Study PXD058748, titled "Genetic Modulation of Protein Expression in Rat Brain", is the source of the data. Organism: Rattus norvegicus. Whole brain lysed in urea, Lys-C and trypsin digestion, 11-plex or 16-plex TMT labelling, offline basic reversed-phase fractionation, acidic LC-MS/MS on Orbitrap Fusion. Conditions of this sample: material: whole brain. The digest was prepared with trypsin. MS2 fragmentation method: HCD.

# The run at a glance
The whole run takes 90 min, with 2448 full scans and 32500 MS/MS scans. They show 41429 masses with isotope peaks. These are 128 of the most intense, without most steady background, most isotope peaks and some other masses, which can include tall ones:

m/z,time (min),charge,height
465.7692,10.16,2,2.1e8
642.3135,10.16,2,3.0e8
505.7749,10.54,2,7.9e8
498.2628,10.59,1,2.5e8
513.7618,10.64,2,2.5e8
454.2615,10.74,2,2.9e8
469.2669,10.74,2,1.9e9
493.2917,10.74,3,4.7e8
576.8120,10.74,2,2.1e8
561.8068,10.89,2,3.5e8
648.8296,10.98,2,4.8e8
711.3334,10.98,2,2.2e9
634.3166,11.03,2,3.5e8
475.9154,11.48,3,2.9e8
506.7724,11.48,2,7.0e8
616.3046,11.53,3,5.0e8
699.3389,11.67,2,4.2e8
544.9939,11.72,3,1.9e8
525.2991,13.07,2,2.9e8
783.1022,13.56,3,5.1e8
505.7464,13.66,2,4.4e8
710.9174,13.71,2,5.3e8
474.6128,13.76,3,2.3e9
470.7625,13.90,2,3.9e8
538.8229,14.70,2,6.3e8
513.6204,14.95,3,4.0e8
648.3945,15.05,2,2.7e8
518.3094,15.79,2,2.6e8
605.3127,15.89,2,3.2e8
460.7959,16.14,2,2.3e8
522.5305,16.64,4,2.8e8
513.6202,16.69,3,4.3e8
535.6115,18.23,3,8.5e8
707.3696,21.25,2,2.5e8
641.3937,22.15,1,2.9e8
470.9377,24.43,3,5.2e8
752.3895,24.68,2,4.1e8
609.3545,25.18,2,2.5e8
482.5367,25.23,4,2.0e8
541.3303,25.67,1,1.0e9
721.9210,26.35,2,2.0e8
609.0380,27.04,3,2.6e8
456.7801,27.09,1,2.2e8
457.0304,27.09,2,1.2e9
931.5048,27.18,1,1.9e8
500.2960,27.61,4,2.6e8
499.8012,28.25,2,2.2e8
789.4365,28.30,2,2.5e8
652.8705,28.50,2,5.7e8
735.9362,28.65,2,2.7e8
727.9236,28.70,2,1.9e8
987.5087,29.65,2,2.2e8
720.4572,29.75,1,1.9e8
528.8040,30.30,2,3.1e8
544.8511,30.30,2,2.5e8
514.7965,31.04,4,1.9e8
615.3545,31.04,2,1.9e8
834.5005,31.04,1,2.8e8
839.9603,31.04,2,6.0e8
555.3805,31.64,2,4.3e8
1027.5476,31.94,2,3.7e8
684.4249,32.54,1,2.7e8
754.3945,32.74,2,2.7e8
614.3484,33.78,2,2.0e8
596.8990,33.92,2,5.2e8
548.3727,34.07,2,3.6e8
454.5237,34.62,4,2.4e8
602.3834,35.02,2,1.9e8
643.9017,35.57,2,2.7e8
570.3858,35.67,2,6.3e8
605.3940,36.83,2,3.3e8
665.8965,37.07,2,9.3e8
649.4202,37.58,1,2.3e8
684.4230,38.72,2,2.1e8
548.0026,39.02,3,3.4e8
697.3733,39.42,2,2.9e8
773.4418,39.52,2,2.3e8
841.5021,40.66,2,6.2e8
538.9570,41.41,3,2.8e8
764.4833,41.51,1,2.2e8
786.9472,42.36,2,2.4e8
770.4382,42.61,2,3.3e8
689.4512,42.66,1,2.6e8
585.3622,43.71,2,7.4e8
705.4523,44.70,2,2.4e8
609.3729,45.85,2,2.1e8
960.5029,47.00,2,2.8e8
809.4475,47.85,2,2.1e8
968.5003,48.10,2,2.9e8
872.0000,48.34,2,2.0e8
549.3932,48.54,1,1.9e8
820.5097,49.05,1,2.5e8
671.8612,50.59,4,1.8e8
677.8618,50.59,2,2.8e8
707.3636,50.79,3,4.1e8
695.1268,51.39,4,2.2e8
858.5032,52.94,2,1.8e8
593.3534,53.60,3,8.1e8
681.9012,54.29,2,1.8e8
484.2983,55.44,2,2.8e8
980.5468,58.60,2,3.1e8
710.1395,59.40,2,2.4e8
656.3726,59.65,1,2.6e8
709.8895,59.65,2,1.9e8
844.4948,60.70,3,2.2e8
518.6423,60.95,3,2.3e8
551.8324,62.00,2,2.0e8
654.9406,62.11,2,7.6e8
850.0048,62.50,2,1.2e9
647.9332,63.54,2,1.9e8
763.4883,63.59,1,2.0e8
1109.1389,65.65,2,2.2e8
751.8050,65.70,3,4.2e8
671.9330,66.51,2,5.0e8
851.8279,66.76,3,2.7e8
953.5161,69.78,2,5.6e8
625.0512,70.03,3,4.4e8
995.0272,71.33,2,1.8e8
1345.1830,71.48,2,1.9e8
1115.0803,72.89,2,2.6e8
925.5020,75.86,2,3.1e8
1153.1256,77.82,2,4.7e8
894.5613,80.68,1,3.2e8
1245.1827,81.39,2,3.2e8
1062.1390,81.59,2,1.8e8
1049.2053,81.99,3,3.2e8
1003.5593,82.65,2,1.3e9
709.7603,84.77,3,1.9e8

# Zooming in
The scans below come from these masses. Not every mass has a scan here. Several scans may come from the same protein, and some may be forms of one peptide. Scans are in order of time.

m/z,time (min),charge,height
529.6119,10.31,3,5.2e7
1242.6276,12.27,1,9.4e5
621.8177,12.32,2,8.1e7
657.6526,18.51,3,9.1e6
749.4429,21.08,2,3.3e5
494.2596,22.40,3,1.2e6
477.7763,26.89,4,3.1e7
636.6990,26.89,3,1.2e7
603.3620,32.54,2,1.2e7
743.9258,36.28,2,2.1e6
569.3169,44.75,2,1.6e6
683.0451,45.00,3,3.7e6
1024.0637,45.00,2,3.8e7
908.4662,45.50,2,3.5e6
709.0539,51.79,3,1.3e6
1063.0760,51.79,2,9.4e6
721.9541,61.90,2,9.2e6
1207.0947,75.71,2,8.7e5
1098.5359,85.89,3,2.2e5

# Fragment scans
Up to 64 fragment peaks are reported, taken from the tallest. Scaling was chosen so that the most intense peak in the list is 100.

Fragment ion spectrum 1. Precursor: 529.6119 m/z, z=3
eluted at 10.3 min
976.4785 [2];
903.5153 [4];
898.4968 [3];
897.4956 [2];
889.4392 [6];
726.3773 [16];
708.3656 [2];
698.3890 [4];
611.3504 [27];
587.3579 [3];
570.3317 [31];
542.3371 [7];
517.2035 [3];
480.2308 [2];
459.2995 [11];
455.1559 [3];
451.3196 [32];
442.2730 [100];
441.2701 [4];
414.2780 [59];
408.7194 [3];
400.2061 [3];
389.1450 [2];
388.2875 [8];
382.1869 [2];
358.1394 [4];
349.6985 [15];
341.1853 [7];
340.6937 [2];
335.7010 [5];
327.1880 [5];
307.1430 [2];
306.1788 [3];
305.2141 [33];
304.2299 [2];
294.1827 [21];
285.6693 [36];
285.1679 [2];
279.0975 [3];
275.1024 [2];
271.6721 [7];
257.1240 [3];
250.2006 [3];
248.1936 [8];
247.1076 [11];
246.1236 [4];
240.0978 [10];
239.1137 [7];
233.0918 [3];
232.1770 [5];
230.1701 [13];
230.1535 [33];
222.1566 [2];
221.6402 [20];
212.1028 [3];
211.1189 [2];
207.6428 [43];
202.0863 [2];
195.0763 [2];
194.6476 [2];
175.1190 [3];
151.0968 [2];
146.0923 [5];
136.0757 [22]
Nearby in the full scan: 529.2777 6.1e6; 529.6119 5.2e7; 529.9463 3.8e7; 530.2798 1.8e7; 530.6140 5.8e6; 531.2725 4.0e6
Call: [TMTpro]-HQQYDC[Carbamidomethyl]K[TMTpro]
Estimated confidence: 0.99
Source protein: Active breakpoint cluster region-related protein (Abr, A0A0G2JTR4)
Peaks accounted for:
442.27 b1
414.28 a1
285.67 b2^2
305.21 tag ion
451.32 y1
570.33 b2
611.35 y2
136.08 Y immonium
221.64 b1^2
726.38 y3
349.70 b3^2
341.19 b3-NH3^2
542.34 a2
889.44 y4
698.39 b3
257.12 QQ internal
279.10 YD internal
306.18 y2^2
340.69 b3-H2O^2
480.23 b5-NH3^2
976.48 b5
708.37 y3-H2O

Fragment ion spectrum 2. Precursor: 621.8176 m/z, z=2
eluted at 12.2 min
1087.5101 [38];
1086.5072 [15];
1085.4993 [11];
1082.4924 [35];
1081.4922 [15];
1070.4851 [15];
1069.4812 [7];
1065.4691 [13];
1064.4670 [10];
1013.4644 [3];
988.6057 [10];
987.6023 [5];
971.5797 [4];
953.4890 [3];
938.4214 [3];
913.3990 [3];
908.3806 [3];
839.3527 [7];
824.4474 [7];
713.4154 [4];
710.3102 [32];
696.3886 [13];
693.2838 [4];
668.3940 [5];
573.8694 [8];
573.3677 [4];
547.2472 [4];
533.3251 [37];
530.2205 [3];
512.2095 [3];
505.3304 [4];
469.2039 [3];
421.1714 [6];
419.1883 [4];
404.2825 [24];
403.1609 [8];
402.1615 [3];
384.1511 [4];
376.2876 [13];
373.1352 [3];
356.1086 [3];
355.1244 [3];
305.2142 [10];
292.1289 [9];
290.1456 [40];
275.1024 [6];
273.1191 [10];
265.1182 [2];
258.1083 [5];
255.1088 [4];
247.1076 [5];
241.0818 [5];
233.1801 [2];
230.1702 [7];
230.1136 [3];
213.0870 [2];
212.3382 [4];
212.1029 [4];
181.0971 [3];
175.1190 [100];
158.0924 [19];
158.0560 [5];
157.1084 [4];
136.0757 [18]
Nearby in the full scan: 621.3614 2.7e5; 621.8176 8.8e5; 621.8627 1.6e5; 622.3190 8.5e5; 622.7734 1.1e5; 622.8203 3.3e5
Call: [TMTpro]-VEYQEDR
Estimated confidence: 0.99
Source protein: Adenylyl cyclase-associated protein 2 (Cap2, P52481)
Peaks accounted for:
175.12 y1
290.15 y2
533.33 b2
710.31 y5
404.28 b1
158.09 y1-NH3
136.08 Y immonium
376.29 a1
696.39 b3
273.12 y2-NH3
305.21 tag ion
292.13 YQ internal
403.16 EYQ-H2O internal
824.45 b4
839.35 y6
421.17 EYQ internal
668.39 a3
258.11 QE internal
157.11 y1-H2O
505.33 a2
547.25 y4
693.28 y5-NH3
419.19 y3
373.14 QED internal
355.12 QED-H2O internal
530.22 y4-NH3
230.11 QE-CO internal
953.49 b5
402.16 y3-NH3
265.12 y4-H2O^2

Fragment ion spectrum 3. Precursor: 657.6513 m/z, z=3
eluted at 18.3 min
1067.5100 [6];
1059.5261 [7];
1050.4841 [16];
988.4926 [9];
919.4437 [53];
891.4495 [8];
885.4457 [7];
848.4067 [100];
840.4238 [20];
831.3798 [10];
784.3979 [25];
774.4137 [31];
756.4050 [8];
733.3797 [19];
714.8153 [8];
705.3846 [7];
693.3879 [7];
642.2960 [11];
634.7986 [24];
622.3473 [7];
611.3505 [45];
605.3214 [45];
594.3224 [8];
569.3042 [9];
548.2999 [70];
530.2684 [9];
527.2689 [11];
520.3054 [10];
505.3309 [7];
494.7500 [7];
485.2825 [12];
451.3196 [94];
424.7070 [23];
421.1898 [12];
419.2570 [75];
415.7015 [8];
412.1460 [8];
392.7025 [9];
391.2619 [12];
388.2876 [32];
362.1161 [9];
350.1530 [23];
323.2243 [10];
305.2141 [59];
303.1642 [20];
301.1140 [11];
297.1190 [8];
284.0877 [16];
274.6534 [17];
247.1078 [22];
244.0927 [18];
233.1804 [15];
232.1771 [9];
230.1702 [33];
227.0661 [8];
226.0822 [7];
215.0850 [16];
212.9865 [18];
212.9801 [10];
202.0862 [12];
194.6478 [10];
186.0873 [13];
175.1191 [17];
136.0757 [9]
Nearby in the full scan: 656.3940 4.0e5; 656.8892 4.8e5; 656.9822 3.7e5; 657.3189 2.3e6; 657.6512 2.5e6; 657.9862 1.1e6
Call: [TMTpro]-NEGQDAMM[Oxidation]YC[Carbamidomethyl]K[TMTpro]
Estimated confidence: 0.85
Source protein: Neuroplastin (Nptn, P97546)
Peaks accounted for:
848.41 b5
451.32 y1
419.26 b1
548.30 b2
305.21 tag ion
919.44 b6
611.35 y2
605.32 b3
774.41 y3
733.38 b4
244.09 QD internal
1050.48 b7
186.09 GQ internal
391.26 a1
301.11 GQD internal
831.38 b5-NH3
520.31 a2
136.08 Y immonium
988.49 y5-CH4SO
594.32 y2-NH3
756.41 y3-H2O
891.45 a6
705.38 a4
1059.53 y6-CH4SO

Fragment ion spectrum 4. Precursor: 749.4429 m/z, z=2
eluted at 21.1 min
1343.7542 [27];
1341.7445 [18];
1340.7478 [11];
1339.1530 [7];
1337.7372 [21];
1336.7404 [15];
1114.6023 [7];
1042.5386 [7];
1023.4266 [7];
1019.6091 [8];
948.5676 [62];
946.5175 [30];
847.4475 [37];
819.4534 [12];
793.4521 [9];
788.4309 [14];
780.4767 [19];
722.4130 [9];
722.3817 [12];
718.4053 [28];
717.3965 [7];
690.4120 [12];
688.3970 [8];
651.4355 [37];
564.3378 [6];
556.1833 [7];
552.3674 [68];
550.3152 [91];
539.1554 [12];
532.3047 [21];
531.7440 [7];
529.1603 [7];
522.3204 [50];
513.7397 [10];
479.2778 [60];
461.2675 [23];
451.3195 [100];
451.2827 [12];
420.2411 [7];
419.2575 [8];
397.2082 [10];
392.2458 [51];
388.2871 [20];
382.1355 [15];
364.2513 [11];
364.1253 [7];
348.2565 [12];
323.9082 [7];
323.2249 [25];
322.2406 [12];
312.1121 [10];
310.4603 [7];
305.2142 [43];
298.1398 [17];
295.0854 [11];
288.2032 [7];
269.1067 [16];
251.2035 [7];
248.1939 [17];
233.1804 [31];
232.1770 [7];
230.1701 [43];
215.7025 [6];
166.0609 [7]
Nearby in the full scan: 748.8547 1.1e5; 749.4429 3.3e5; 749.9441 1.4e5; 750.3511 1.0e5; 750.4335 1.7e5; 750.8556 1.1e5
Call: [TMTpro]-SSAPAEVTK[TMTpro]
Estimated confidence: 0.99
Source protein: Endothelin receptor type B (Ednrb, P21451)
Peaks accounted for:
451.32 y1
550.32 b3
552.37 y2
948.57 y6
479.28 b2
392.25 b1
522.32 a3
305.21 tag ion
847.45 b6
651.44 y3
946.52 b7
718.41 b5
461.27 b2-H2O
532.30 b3-H2O
780.48 y4
298.14 PAE internal
451.28 a2
819.45 a6
690.41 a5
364.25 a1
397.21 PAEV internal
1019.61 y7

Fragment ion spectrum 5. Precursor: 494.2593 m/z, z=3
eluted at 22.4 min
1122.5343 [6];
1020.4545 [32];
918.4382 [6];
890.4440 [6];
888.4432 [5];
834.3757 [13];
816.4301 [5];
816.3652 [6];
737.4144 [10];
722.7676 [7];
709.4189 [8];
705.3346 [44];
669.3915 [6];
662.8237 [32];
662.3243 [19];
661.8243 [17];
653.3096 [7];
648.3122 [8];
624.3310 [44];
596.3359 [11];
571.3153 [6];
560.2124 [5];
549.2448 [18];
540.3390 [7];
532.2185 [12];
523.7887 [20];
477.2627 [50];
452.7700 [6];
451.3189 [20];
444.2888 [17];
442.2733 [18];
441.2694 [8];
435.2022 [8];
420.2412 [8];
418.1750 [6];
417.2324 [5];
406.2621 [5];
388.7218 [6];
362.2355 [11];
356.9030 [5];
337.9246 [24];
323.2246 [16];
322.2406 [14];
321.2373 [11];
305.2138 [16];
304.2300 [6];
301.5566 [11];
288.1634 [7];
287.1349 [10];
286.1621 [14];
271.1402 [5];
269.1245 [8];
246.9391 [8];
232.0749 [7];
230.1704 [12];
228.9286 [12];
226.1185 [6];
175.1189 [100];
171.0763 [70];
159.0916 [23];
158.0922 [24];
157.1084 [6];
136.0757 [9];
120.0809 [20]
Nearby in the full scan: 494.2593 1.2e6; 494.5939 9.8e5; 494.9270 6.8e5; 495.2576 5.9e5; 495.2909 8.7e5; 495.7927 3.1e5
Call: [TMTpro]-RWEGVNMER
Estimated confidence: 0.99
Source protein: Electron transfer flavoprotein-ubiquinone oxidoreductase, mitochondrial (Etfdh, Q6UPE1)
Peaks accounted for:
175.12 y1
705.33 y6
1020.45 y8
158.09 y1-NH3
159.09 W immonium
523.79 b6^2
549.24 y4
305.21 tag ion
834.38 y7
532.22 y4-NH3
287.13 y2-NH3
648.31 y5
435.20 y3
157.11 y1-H2O
388.72 b3^2
418.18 y3-NH3
816.37 y7-H2O
271.14 GVN internal
417.23 b4^2
816.43 b4-NH3

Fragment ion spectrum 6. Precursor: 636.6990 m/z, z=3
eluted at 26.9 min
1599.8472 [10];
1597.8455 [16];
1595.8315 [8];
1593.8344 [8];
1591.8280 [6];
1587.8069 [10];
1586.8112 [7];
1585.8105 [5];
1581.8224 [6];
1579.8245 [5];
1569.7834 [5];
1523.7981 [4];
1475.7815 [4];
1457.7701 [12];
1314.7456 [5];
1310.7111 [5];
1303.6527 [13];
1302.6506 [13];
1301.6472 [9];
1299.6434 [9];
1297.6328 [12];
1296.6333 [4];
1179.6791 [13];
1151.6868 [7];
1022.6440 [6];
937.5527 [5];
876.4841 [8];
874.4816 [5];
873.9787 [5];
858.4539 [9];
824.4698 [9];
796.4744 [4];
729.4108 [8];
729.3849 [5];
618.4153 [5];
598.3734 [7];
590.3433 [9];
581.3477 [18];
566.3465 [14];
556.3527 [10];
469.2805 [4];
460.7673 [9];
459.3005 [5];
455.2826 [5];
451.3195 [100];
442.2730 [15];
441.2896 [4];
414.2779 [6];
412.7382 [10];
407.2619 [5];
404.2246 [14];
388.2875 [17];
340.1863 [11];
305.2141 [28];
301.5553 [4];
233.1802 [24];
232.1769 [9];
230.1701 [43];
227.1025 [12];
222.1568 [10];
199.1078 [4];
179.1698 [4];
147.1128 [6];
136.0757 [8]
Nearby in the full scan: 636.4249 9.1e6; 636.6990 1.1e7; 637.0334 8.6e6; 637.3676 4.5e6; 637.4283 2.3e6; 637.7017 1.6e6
Call: [TMTpro]-HRPELIEYDK[TMTpro]
Estimated confidence: 0.99
Source protein: Alpha-actinin-4 (Actn4, Q9QXQ0)
Peaks accounted for:
451.32 y1
305.21 tag ion
581.35 b2-NH3
442.27 b1
566.35 y2
404.22 b4-NH3^2
1179.68 b7
1457.77 b9
227.10 PE internal
340.19 PEL internal
412.74 b4^2
824.47 b4
590.34 b7^2
858.45 y4
460.77 b5-NH3^2
729.41 y3
136.08 Y immonium
1151.69 a7
598.37 b2
414.28 a1
1310.71 y8
729.38 b9^2
937.55 b5
469.28 b5^2
796.47 a4
199.11 PE-CO internal

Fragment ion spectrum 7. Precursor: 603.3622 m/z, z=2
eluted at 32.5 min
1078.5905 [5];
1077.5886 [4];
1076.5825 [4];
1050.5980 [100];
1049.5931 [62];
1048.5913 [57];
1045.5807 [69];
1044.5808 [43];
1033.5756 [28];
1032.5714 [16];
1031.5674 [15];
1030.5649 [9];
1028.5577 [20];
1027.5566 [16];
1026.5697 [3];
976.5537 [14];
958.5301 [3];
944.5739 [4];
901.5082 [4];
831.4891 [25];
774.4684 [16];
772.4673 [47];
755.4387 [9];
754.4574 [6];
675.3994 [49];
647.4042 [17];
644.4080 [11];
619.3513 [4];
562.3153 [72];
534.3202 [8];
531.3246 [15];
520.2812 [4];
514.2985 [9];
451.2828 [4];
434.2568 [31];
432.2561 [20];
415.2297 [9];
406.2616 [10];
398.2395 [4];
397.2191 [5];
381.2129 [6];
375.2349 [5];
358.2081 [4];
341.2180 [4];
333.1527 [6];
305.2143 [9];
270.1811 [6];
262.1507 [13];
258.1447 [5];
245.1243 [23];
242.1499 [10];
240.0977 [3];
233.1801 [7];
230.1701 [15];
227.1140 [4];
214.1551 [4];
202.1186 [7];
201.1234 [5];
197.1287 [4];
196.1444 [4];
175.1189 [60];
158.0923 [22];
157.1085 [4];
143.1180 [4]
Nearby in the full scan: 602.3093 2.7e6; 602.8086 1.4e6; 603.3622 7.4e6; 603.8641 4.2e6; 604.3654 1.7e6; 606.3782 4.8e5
Call: [TMTpro]-EQIVGISR
Estimated confidence: 0.85
Next best: [TMTpro]-EQIVGLSR (0.10)
Source protein: Synaptotagmin-12 (Syt12, P97610)
Fragments explained for the leading candidate:
562.32 b2
175.12 y1
675.40 b3
772.47 y7
434.26 b1
831.49 b5
245.12 y2-NH3
158.09 y1-NH3
432.26 y4
647.40 a3
774.47 b4
531.32 y5
262.15 y2
644.41 y6
406.26 a1
242.15 QI internal
415.23 y4-NH3
305.21 tag ion
514.30 y5-NH3
755.44 y7-NH3
534.32 a2
754.46 y7-H2O
270.18 IVG internal
201.12 IS internal
375.23 y3
258.14 GIS internal
341.22 QIV internal
398.24 QIVG internal
214.16 QI-CO internal
358.21 y3-NH3
944.57 b6
157.11 y1-H2O

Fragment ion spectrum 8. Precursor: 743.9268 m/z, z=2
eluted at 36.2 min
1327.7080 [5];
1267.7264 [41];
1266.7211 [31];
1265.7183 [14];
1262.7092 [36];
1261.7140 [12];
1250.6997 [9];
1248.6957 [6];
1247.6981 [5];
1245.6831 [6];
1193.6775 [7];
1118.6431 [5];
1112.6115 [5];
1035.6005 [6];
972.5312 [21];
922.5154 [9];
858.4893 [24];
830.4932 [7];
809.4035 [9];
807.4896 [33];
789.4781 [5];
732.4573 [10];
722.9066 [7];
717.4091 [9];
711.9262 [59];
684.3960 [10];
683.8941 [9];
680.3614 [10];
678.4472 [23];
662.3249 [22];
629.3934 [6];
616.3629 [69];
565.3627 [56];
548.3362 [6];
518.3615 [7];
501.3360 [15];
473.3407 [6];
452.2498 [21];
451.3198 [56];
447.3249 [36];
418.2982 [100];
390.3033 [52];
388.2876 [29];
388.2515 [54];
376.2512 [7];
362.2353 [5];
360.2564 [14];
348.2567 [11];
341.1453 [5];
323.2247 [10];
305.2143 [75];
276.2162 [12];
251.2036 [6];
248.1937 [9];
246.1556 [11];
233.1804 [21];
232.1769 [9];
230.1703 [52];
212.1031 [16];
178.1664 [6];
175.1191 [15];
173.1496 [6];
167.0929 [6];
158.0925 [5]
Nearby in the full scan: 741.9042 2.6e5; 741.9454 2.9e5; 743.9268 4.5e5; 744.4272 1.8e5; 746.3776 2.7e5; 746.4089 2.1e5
Call: [TMTpro]-M[Oxidation]IDELNK[TMTpro]
Estimated confidence: 0.99
Source protein: Phosphatase and actin regulator 1 (Phactr1, P62024)
Peaks accounted for:
305.21 tag ion
616.36 b3-CH4SO
711.93 prec-CH4SO^2
451.32 y1
565.36 y2
807.49 y4
858.49 b5-CH4SO
678.45 y3
972.53 b6-CH4SO
452.25 b1
501.34 b2-CH4SO
680.36 b3
809.40 b4
922.52 y5
1035.60 y6
548.34 y2-NH3
789.48 y4-H2O

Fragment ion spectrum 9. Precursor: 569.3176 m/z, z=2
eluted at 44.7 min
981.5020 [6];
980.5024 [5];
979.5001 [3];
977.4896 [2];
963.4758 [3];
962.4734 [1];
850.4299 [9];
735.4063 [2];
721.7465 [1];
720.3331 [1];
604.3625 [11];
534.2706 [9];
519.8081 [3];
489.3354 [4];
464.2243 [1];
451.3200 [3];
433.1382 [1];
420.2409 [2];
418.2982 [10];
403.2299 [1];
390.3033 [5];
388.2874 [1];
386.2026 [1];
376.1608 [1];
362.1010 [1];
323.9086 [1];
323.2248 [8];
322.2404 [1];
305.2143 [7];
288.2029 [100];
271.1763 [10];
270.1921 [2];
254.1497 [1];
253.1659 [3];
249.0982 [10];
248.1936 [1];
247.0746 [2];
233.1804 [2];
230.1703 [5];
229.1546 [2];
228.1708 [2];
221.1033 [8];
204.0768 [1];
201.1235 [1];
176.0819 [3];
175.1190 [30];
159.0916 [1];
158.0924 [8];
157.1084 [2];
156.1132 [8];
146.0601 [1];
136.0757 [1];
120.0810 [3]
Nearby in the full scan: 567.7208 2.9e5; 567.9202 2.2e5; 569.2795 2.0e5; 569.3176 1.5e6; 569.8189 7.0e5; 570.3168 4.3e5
Call: [TMTpro]-LADMDLR
Estimated confidence: 0.99
Source protein: TNF receptor-associated factor (Traf3, A0A0G2K7X2)
Peaks accounted for:
288.20 y2
175.12 y1
604.36 b3
418.30 b1
271.18 y2-NH3
534.27 y4
850.43 b5
158.09 y1-NH3
305.21 tag ion
390.30 a1
489.34 b2
247.07 DM internal
157.11 y1-H2O
270.19 y2-H2O
735.41 b4
386.20 y3-NH3
720.33 y6
362.10 DMD internal
433.14 ADMD internal
403.23 y3

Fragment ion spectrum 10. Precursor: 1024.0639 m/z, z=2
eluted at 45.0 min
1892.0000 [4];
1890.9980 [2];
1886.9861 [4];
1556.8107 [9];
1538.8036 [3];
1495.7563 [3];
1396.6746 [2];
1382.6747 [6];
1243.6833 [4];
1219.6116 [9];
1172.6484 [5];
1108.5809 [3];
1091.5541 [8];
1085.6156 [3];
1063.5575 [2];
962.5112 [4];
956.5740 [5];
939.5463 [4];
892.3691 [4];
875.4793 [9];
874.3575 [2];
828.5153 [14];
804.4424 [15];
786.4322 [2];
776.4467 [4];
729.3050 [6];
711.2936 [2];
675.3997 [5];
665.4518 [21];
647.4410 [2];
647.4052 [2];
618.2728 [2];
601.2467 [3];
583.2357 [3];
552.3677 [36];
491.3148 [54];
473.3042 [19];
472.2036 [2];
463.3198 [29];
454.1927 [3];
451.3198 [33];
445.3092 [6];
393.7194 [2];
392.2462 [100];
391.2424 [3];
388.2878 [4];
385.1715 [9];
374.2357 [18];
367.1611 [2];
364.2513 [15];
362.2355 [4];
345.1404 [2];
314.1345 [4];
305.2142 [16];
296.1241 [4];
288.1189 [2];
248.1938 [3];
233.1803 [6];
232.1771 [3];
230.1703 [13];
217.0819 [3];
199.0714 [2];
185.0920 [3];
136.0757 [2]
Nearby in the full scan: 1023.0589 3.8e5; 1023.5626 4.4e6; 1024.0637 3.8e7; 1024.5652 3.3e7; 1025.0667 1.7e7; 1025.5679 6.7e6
Call: [TMTpro]-SVPSEASEQYLTK[TMTpro]
Estimated confidence: 0.99
Source protein: Neuronal cell adhesion molecule (Nrcam, P97686)
Peaks accounted for:
392.25 b1
491.31 b2
552.37 y2
451.32 y1
463.32 a2
665.45 y3
473.30 b2-H2O
305.21 tag ion
804.44 b5
364.25 a1
828.52 y4
1556.81 y11
875.48 b6
385.17 PSEA internal
1219.61 b9
1091.55 b8
1382.67 b10
1172.65 y7
956.57 y5
675.40 b4
962.51 b7
314.13 PSE internal
939.55 y5-NH3
1243.68 y8
296.12 PSE-H2O internal
776.45 a5
1085.62 y6
1495.76 b11
185.09 PS internal
1538.80 y11-H2O
601.25 PSEASE internal
217.08 SE internal
786.43 b5-H2O
472.20 PSEAS internal
647.41 a4
345.14 SEQ internal
288.12 SEA internal
1063.56 a8
199.07 SE-H2O internal
136.08 Y immonium
647.44 y3-H2O

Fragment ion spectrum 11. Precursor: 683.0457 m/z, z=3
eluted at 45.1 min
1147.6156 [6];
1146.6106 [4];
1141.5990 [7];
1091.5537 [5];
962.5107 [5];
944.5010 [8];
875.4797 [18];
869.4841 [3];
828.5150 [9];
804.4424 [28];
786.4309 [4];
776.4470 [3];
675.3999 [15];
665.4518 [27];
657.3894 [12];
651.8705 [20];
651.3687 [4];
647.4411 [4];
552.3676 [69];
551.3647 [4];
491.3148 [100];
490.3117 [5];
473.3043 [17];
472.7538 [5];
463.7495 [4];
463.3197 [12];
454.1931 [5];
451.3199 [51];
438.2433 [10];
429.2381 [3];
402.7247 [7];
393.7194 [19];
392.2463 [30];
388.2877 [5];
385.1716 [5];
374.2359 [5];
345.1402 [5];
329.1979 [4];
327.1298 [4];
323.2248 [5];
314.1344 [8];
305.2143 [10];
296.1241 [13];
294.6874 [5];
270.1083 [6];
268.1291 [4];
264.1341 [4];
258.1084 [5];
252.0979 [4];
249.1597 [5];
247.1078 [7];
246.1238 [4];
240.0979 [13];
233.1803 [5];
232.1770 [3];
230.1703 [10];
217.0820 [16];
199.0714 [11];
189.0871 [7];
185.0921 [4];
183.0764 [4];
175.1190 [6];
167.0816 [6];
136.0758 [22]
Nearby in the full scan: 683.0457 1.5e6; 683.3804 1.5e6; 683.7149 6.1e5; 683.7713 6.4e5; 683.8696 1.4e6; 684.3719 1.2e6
Same neutral mass as scan 10, in a different charge state and at about the same time. Recurring here: scan 10's b5, b6, b7, b8, y1, y2, y3 and y4.
Call: [TMTpro]-SVPSEASEQYLTK[TMTpro]
Estimated confidence: 0.99
Source protein: Neuronal cell adhesion molecule (Nrcam, P97686)
Peaks accounted for:
491.31 b2
552.37 y2
451.32 y1
392.25 b1
804.44 b5
665.45 y3
136.08 Y immonium
875.48 b6
473.30 b2-H2O
217.08 SE internal
675.40 b4
296.12 PSE-H2O internal
240.10 EQ-H2O internal
657.39 b4-H2O
463.32 a2
199.07 SE-H2O internal
305.21 tag ion
828.52 y4
314.13 PSE internal
944.50 b7-H2O
189.09 SE-CO internal
167.08 PS-H2O internal
962.51 b7
1091.55 b8
345.14 SEQ internal
385.17 PSEA internal
258.11 EQ internal
647.44 y3-H2O
786.43 b5-H2O
185.09 PS internal
327.13 SEQ-H2O internal
776.45 a5

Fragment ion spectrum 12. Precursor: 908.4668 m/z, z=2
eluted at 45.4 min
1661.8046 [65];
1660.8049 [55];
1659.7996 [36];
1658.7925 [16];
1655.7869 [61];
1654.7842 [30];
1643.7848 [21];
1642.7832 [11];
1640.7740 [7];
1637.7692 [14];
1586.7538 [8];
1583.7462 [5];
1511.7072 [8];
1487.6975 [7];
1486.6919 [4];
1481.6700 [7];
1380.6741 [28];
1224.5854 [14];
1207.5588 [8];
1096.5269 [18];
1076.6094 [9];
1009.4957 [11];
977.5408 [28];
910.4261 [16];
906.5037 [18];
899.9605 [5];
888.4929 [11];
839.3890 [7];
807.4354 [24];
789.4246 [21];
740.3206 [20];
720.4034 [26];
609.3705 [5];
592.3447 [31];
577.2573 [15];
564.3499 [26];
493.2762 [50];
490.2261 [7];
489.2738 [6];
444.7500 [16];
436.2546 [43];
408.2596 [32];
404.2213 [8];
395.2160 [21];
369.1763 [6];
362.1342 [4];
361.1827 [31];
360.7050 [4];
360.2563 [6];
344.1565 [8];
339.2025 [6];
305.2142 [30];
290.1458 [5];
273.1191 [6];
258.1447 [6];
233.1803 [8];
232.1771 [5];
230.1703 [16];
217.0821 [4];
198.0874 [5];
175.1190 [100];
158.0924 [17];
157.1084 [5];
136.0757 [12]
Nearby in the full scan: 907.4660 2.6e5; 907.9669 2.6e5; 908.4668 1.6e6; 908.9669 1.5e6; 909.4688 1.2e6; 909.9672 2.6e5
Call: [TMTpro]-MGVQSVAVYSEADR
Estimated confidence: 0.99
Source protein: Methylcrotonoyl-CoA carboxylase subunit alpha, mitochondrial (Mccc1, Q5I0C3)
Peaks accounted for:
175.12 y1
493.28 b2
436.25 b1
408.26 a1
361.18 y3
592.34 b3
305.21 tag ion
977.54 b7
1380.67 y13
720.40 b4
564.35 a3
807.44 b5
789.42 b5-H2O
740.32 y6
1096.53 y10
906.50 b6
158.09 y1-NH3
910.43 y8
577.26 y5
1224.59 y11
136.08 Y immonium
1009.50 y9
888.49 b6-H2O
1076.61 b8
1207.56 y11-NH3
344.16 y3-NH3
839.39 y7
490.23 y4
273.12 y2-NH3
258.14 SVA internal
290.15 y2
157.11 y1-H2O
217.08 SE internal

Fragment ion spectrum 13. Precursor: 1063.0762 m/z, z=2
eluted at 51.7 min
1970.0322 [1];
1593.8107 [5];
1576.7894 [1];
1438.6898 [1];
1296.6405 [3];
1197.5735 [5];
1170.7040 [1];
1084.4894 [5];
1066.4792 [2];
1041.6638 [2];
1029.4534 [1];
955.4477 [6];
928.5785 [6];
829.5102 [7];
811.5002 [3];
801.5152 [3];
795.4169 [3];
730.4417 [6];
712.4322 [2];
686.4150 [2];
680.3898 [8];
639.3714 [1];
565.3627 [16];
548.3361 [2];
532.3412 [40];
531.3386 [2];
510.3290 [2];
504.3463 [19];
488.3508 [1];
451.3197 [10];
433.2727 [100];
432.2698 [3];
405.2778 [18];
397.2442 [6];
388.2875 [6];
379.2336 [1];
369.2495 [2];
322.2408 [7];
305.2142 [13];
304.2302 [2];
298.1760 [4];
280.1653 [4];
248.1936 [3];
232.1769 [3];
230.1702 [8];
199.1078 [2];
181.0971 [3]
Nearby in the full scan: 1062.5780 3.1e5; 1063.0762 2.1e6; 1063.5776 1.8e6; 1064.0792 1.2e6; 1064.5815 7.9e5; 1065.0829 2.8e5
Call: [TMTpro]-QVPTVVIEC[Carbamidomethyl]DDNK[TMTpro]
Estimated confidence: 0.99
Source protein: Phosphatase and actin regulator 1 (Phactr1, P62024)
Peaks accounted for:
433.27 b1
532.34 b2
504.35 a2
405.28 a1
565.36 y2
305.21 tag ion
451.32 y1
680.39 y3
829.51 b5
397.24 VPTV internal
928.58 b6
730.44 b4
955.45 y5
1593.81 y11
1084.49 y6
1197.57 y7
298.18 VPT internal
280.17 VPT-H2O internal
181.10 PT-H2O internal
795.42 y4
811.50 b5-H2O
1296.64 y8
801.52 a5
1066.48 y6-H2O
548.34 y2-NH3
712.43 b4-H2O
199.11 PT internal
1041.66 b7
510.33 PTVVI internal
1576.79 y11-NH3
1170.70 b8
639.37 PTVVIE internal

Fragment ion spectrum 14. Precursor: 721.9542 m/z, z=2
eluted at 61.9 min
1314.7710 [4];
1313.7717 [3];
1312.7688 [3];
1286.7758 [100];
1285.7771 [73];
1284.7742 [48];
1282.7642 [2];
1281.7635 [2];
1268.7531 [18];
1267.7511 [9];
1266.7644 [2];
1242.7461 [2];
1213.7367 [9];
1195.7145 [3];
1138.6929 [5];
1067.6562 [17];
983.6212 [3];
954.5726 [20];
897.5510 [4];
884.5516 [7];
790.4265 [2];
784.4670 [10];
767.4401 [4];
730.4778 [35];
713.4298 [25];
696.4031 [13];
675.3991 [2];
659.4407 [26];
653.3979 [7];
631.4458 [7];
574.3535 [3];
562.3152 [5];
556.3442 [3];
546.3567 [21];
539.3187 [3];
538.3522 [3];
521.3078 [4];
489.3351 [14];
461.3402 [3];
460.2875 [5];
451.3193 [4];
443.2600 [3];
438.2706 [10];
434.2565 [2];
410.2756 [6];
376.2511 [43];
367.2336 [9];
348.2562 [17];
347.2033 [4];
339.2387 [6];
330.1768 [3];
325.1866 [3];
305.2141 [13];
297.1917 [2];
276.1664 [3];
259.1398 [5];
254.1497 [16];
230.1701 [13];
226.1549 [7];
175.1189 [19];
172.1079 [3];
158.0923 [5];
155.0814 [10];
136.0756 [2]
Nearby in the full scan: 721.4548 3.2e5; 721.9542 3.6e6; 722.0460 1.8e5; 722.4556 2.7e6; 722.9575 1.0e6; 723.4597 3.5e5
Call: [TMTpro]-ALGLAPGVLATR
Estimated confidence: 0.99
Source protein: Immunity-related GTPase Q (Irgq, A0ABK0M2S5)
Peaks accounted for:
376.25 b1
730.48 b5
659.44 b4
713.43 y7
546.36 b3
954.57 y10
175.12 y1
348.26 a1
1067.66 y11
254.15 PGV internal
489.34 b2
696.40 y7-NH3
305.21 tag ion
438.27 PGVLA internal
784.47 y8
155.08 PG internal
367.23 PGVL internal
631.45 a4
884.55 b7
460.29 y4
158.09 y1-NH3
259.14 y2-NH3
897.55 y9
767.44 y8-NH3
347.20 y3
983.62 b8
325.19 APGV internal
330.18 y3-NH3
276.17 y2
539.32 PGVLAT internal
443.26 y4-NH3
461.34 a2

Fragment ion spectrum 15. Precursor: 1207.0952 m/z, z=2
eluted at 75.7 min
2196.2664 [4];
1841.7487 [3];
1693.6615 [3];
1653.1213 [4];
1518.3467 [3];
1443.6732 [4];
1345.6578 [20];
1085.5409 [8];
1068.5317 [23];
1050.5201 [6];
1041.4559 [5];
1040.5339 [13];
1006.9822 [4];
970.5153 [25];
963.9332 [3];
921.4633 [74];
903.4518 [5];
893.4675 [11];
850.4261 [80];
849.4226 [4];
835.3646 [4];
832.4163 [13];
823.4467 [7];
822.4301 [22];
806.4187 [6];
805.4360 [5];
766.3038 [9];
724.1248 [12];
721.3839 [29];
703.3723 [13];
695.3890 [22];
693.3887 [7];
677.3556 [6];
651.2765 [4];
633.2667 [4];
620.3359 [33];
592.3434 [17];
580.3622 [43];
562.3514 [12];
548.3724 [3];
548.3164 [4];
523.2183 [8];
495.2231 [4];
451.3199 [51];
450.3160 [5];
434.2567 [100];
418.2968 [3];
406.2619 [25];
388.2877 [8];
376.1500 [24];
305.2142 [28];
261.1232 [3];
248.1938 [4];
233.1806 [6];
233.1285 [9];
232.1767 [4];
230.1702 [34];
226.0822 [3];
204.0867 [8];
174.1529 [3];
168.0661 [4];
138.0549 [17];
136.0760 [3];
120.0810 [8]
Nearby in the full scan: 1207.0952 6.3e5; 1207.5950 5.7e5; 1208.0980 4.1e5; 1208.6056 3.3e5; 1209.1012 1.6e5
Call: [TMTpro]-EWTEAFPYDFQDEK[TMTpro]
Estimated confidence: 0.99
Source protein: RasGEF domain family, member 1A (Rasgef1a, A0ABK0LHK1)
Peaks accounted for:
434.26 b1
850.43 b4
921.46 b5
451.32 y1
580.36 y2
620.34 b2
721.38 b3
305.21 tag ion
406.26 a1
970.52 y5
376.15 PYD internal
1068.53 b6
695.39 y3
822.43 a4
1345.66 y8
592.34 a2
832.42 b4-H2O
1040.53 a6
703.37 b3-H2O
562.35 y2-H2O
893.47 a5
233.13 PY-CO internal
766.30 PYDFQD internal
120.08 F immonium
523.22 FPYD internal
1085.54 y6
693.39 a3
823.45 y4
1050.52 b6-H2O
806.42 y4-NH3
903.45 b5-H2O
805.44 y4-H2O
1443.67 b9
651.28 PYDFQ internal
136.08 Y immonium
261.12 PY internal

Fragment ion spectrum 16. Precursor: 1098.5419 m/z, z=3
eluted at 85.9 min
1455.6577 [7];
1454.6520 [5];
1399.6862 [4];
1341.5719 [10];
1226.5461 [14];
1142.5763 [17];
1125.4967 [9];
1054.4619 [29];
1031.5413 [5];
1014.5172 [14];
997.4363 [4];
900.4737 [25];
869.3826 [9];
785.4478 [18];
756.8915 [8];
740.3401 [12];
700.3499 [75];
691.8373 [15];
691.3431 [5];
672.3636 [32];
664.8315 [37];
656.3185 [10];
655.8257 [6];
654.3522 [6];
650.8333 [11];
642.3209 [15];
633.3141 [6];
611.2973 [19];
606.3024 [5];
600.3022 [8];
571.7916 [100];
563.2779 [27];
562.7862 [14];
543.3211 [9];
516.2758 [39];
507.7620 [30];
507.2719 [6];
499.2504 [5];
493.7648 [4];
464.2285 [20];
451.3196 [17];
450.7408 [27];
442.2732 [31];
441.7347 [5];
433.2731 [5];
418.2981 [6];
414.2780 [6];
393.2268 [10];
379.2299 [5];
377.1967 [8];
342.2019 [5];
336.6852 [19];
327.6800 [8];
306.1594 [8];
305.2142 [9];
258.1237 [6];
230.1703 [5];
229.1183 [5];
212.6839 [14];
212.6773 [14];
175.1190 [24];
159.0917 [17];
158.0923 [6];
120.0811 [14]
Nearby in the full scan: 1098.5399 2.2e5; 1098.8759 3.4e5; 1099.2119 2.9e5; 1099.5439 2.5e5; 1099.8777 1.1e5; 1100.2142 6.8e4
Call: [TMTpro]-HTEIDNQWAILDVLDTAGQEEFSAMR
Estimated confidence: 0.99
Source protein: Ras-related protein M-Ras (Mras, P97538)
Peaks accounted for:
571.79 b7^2
700.35 b9^2
664.83 b8^2
672.36 b3
442.27 b1
507.76 b6^2
1054.46 y9
563.28 b7-NH3^2
450.74 b5^2
900.47 b5
175.12 y1
464.23 y4
611.30 y5
336.69 b3^2
785.45 b4
1142.58 b7
159.09 W immonium
691.84 b9-NH3^2
1226.55 y11
562.79 b7-H2O^2
120.08 F immonium
1014.52 b6
740.34 y6
393.23 b4^2
656.32 b8-NH3^2
1341.57 y12
543.32 b2
1125.50 y10
305.21 tag ion
869.38 y7
756.89 b10^2
327.68 b3-H2O^2
306.16 y2
377.20 y3
1455.66 y13 iso1
414.28 a1
258.12 WA internal
158.09 y1-NH3
655.83 b8-H2O^2
654.35 b3-H2O
342.20 ILD internal
499.25 b6-NH3^2
1454.65 y13
691.34 b9-H2O^2
229.12 ID internal
441.73 b5-H2O^2
997.44 y8
1399.69 b9

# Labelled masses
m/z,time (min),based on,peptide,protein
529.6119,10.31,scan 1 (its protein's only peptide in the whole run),[TMTpro]-HQQYDC[Carbamidomethyl]K[TMTpro],Abr (rests on one peptide)
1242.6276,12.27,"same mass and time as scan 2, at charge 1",[TMTpro]-VEYQEDR,Cap2
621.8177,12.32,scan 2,[TMTpro]-VEYQEDR,Cap2
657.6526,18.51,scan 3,[TMTpro]-NEGQDAMM[Oxidation]YC[Carbamidomethyl]K[TMTpro],Nptn
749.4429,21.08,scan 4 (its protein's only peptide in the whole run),[TMTpro]-SSAPAEVTK[TMTpro],Ednrb (rests on one peptide)
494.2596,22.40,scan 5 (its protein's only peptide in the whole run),[TMTpro]-RWEGVNMER,Etfdh (rests on one peptide)
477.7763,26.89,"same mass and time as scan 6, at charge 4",[TMTpro]-HRPELIEYDK[TMTpro],Actn4
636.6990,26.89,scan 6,[TMTpro]-HRPELIEYDK[TMTpro],Actn4
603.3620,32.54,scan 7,[TMTpro]-EQIVGISR,Syt12
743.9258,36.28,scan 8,[TMTpro]-M[Oxidation]IDELNK[TMTpro],Phactr1
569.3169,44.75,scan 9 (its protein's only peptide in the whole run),[TMTpro]-LADMDLR,Traf3 (rests on one peptide)
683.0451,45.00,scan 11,[TMTpro]-SVPSEASEQYLTK[TMTpro],Nrcam
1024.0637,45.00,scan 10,[TMTpro]-SVPSEASEQYLTK[TMTpro],Nrcam
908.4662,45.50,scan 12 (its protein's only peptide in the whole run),[TMTpro]-MGVQSVAVYSEADR,Mccc1 (rests on one peptide)
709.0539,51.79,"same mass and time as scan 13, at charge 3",[TMTpro]-QVPTVVIEC[Carbamidomethyl]DDNK[TMTpro],Phactr1
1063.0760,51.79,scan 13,[TMTpro]-QVPTVVIEC[Carbamidomethyl]DDNK[TMTpro],Phactr1
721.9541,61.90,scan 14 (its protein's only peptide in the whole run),[TMTpro]-ALGLAPGVLATR,Irgq (rests on one peptide)
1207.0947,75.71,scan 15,[TMTpro]-EWTEAFPYDFQDEK[TMTpro],Rasgef1a
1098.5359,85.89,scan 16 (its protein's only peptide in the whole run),[TMTpro]-HTEIDNQWAILDVLDTAGQEEFSAMR,Mras (rests on one peptide)

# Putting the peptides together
- Scans 8 and 13: 2 peptides of Phosphatase and actin regulator 1 (Phactr1, P62024). These scans cover residues 312-318 and 364-376 of its 580 residues.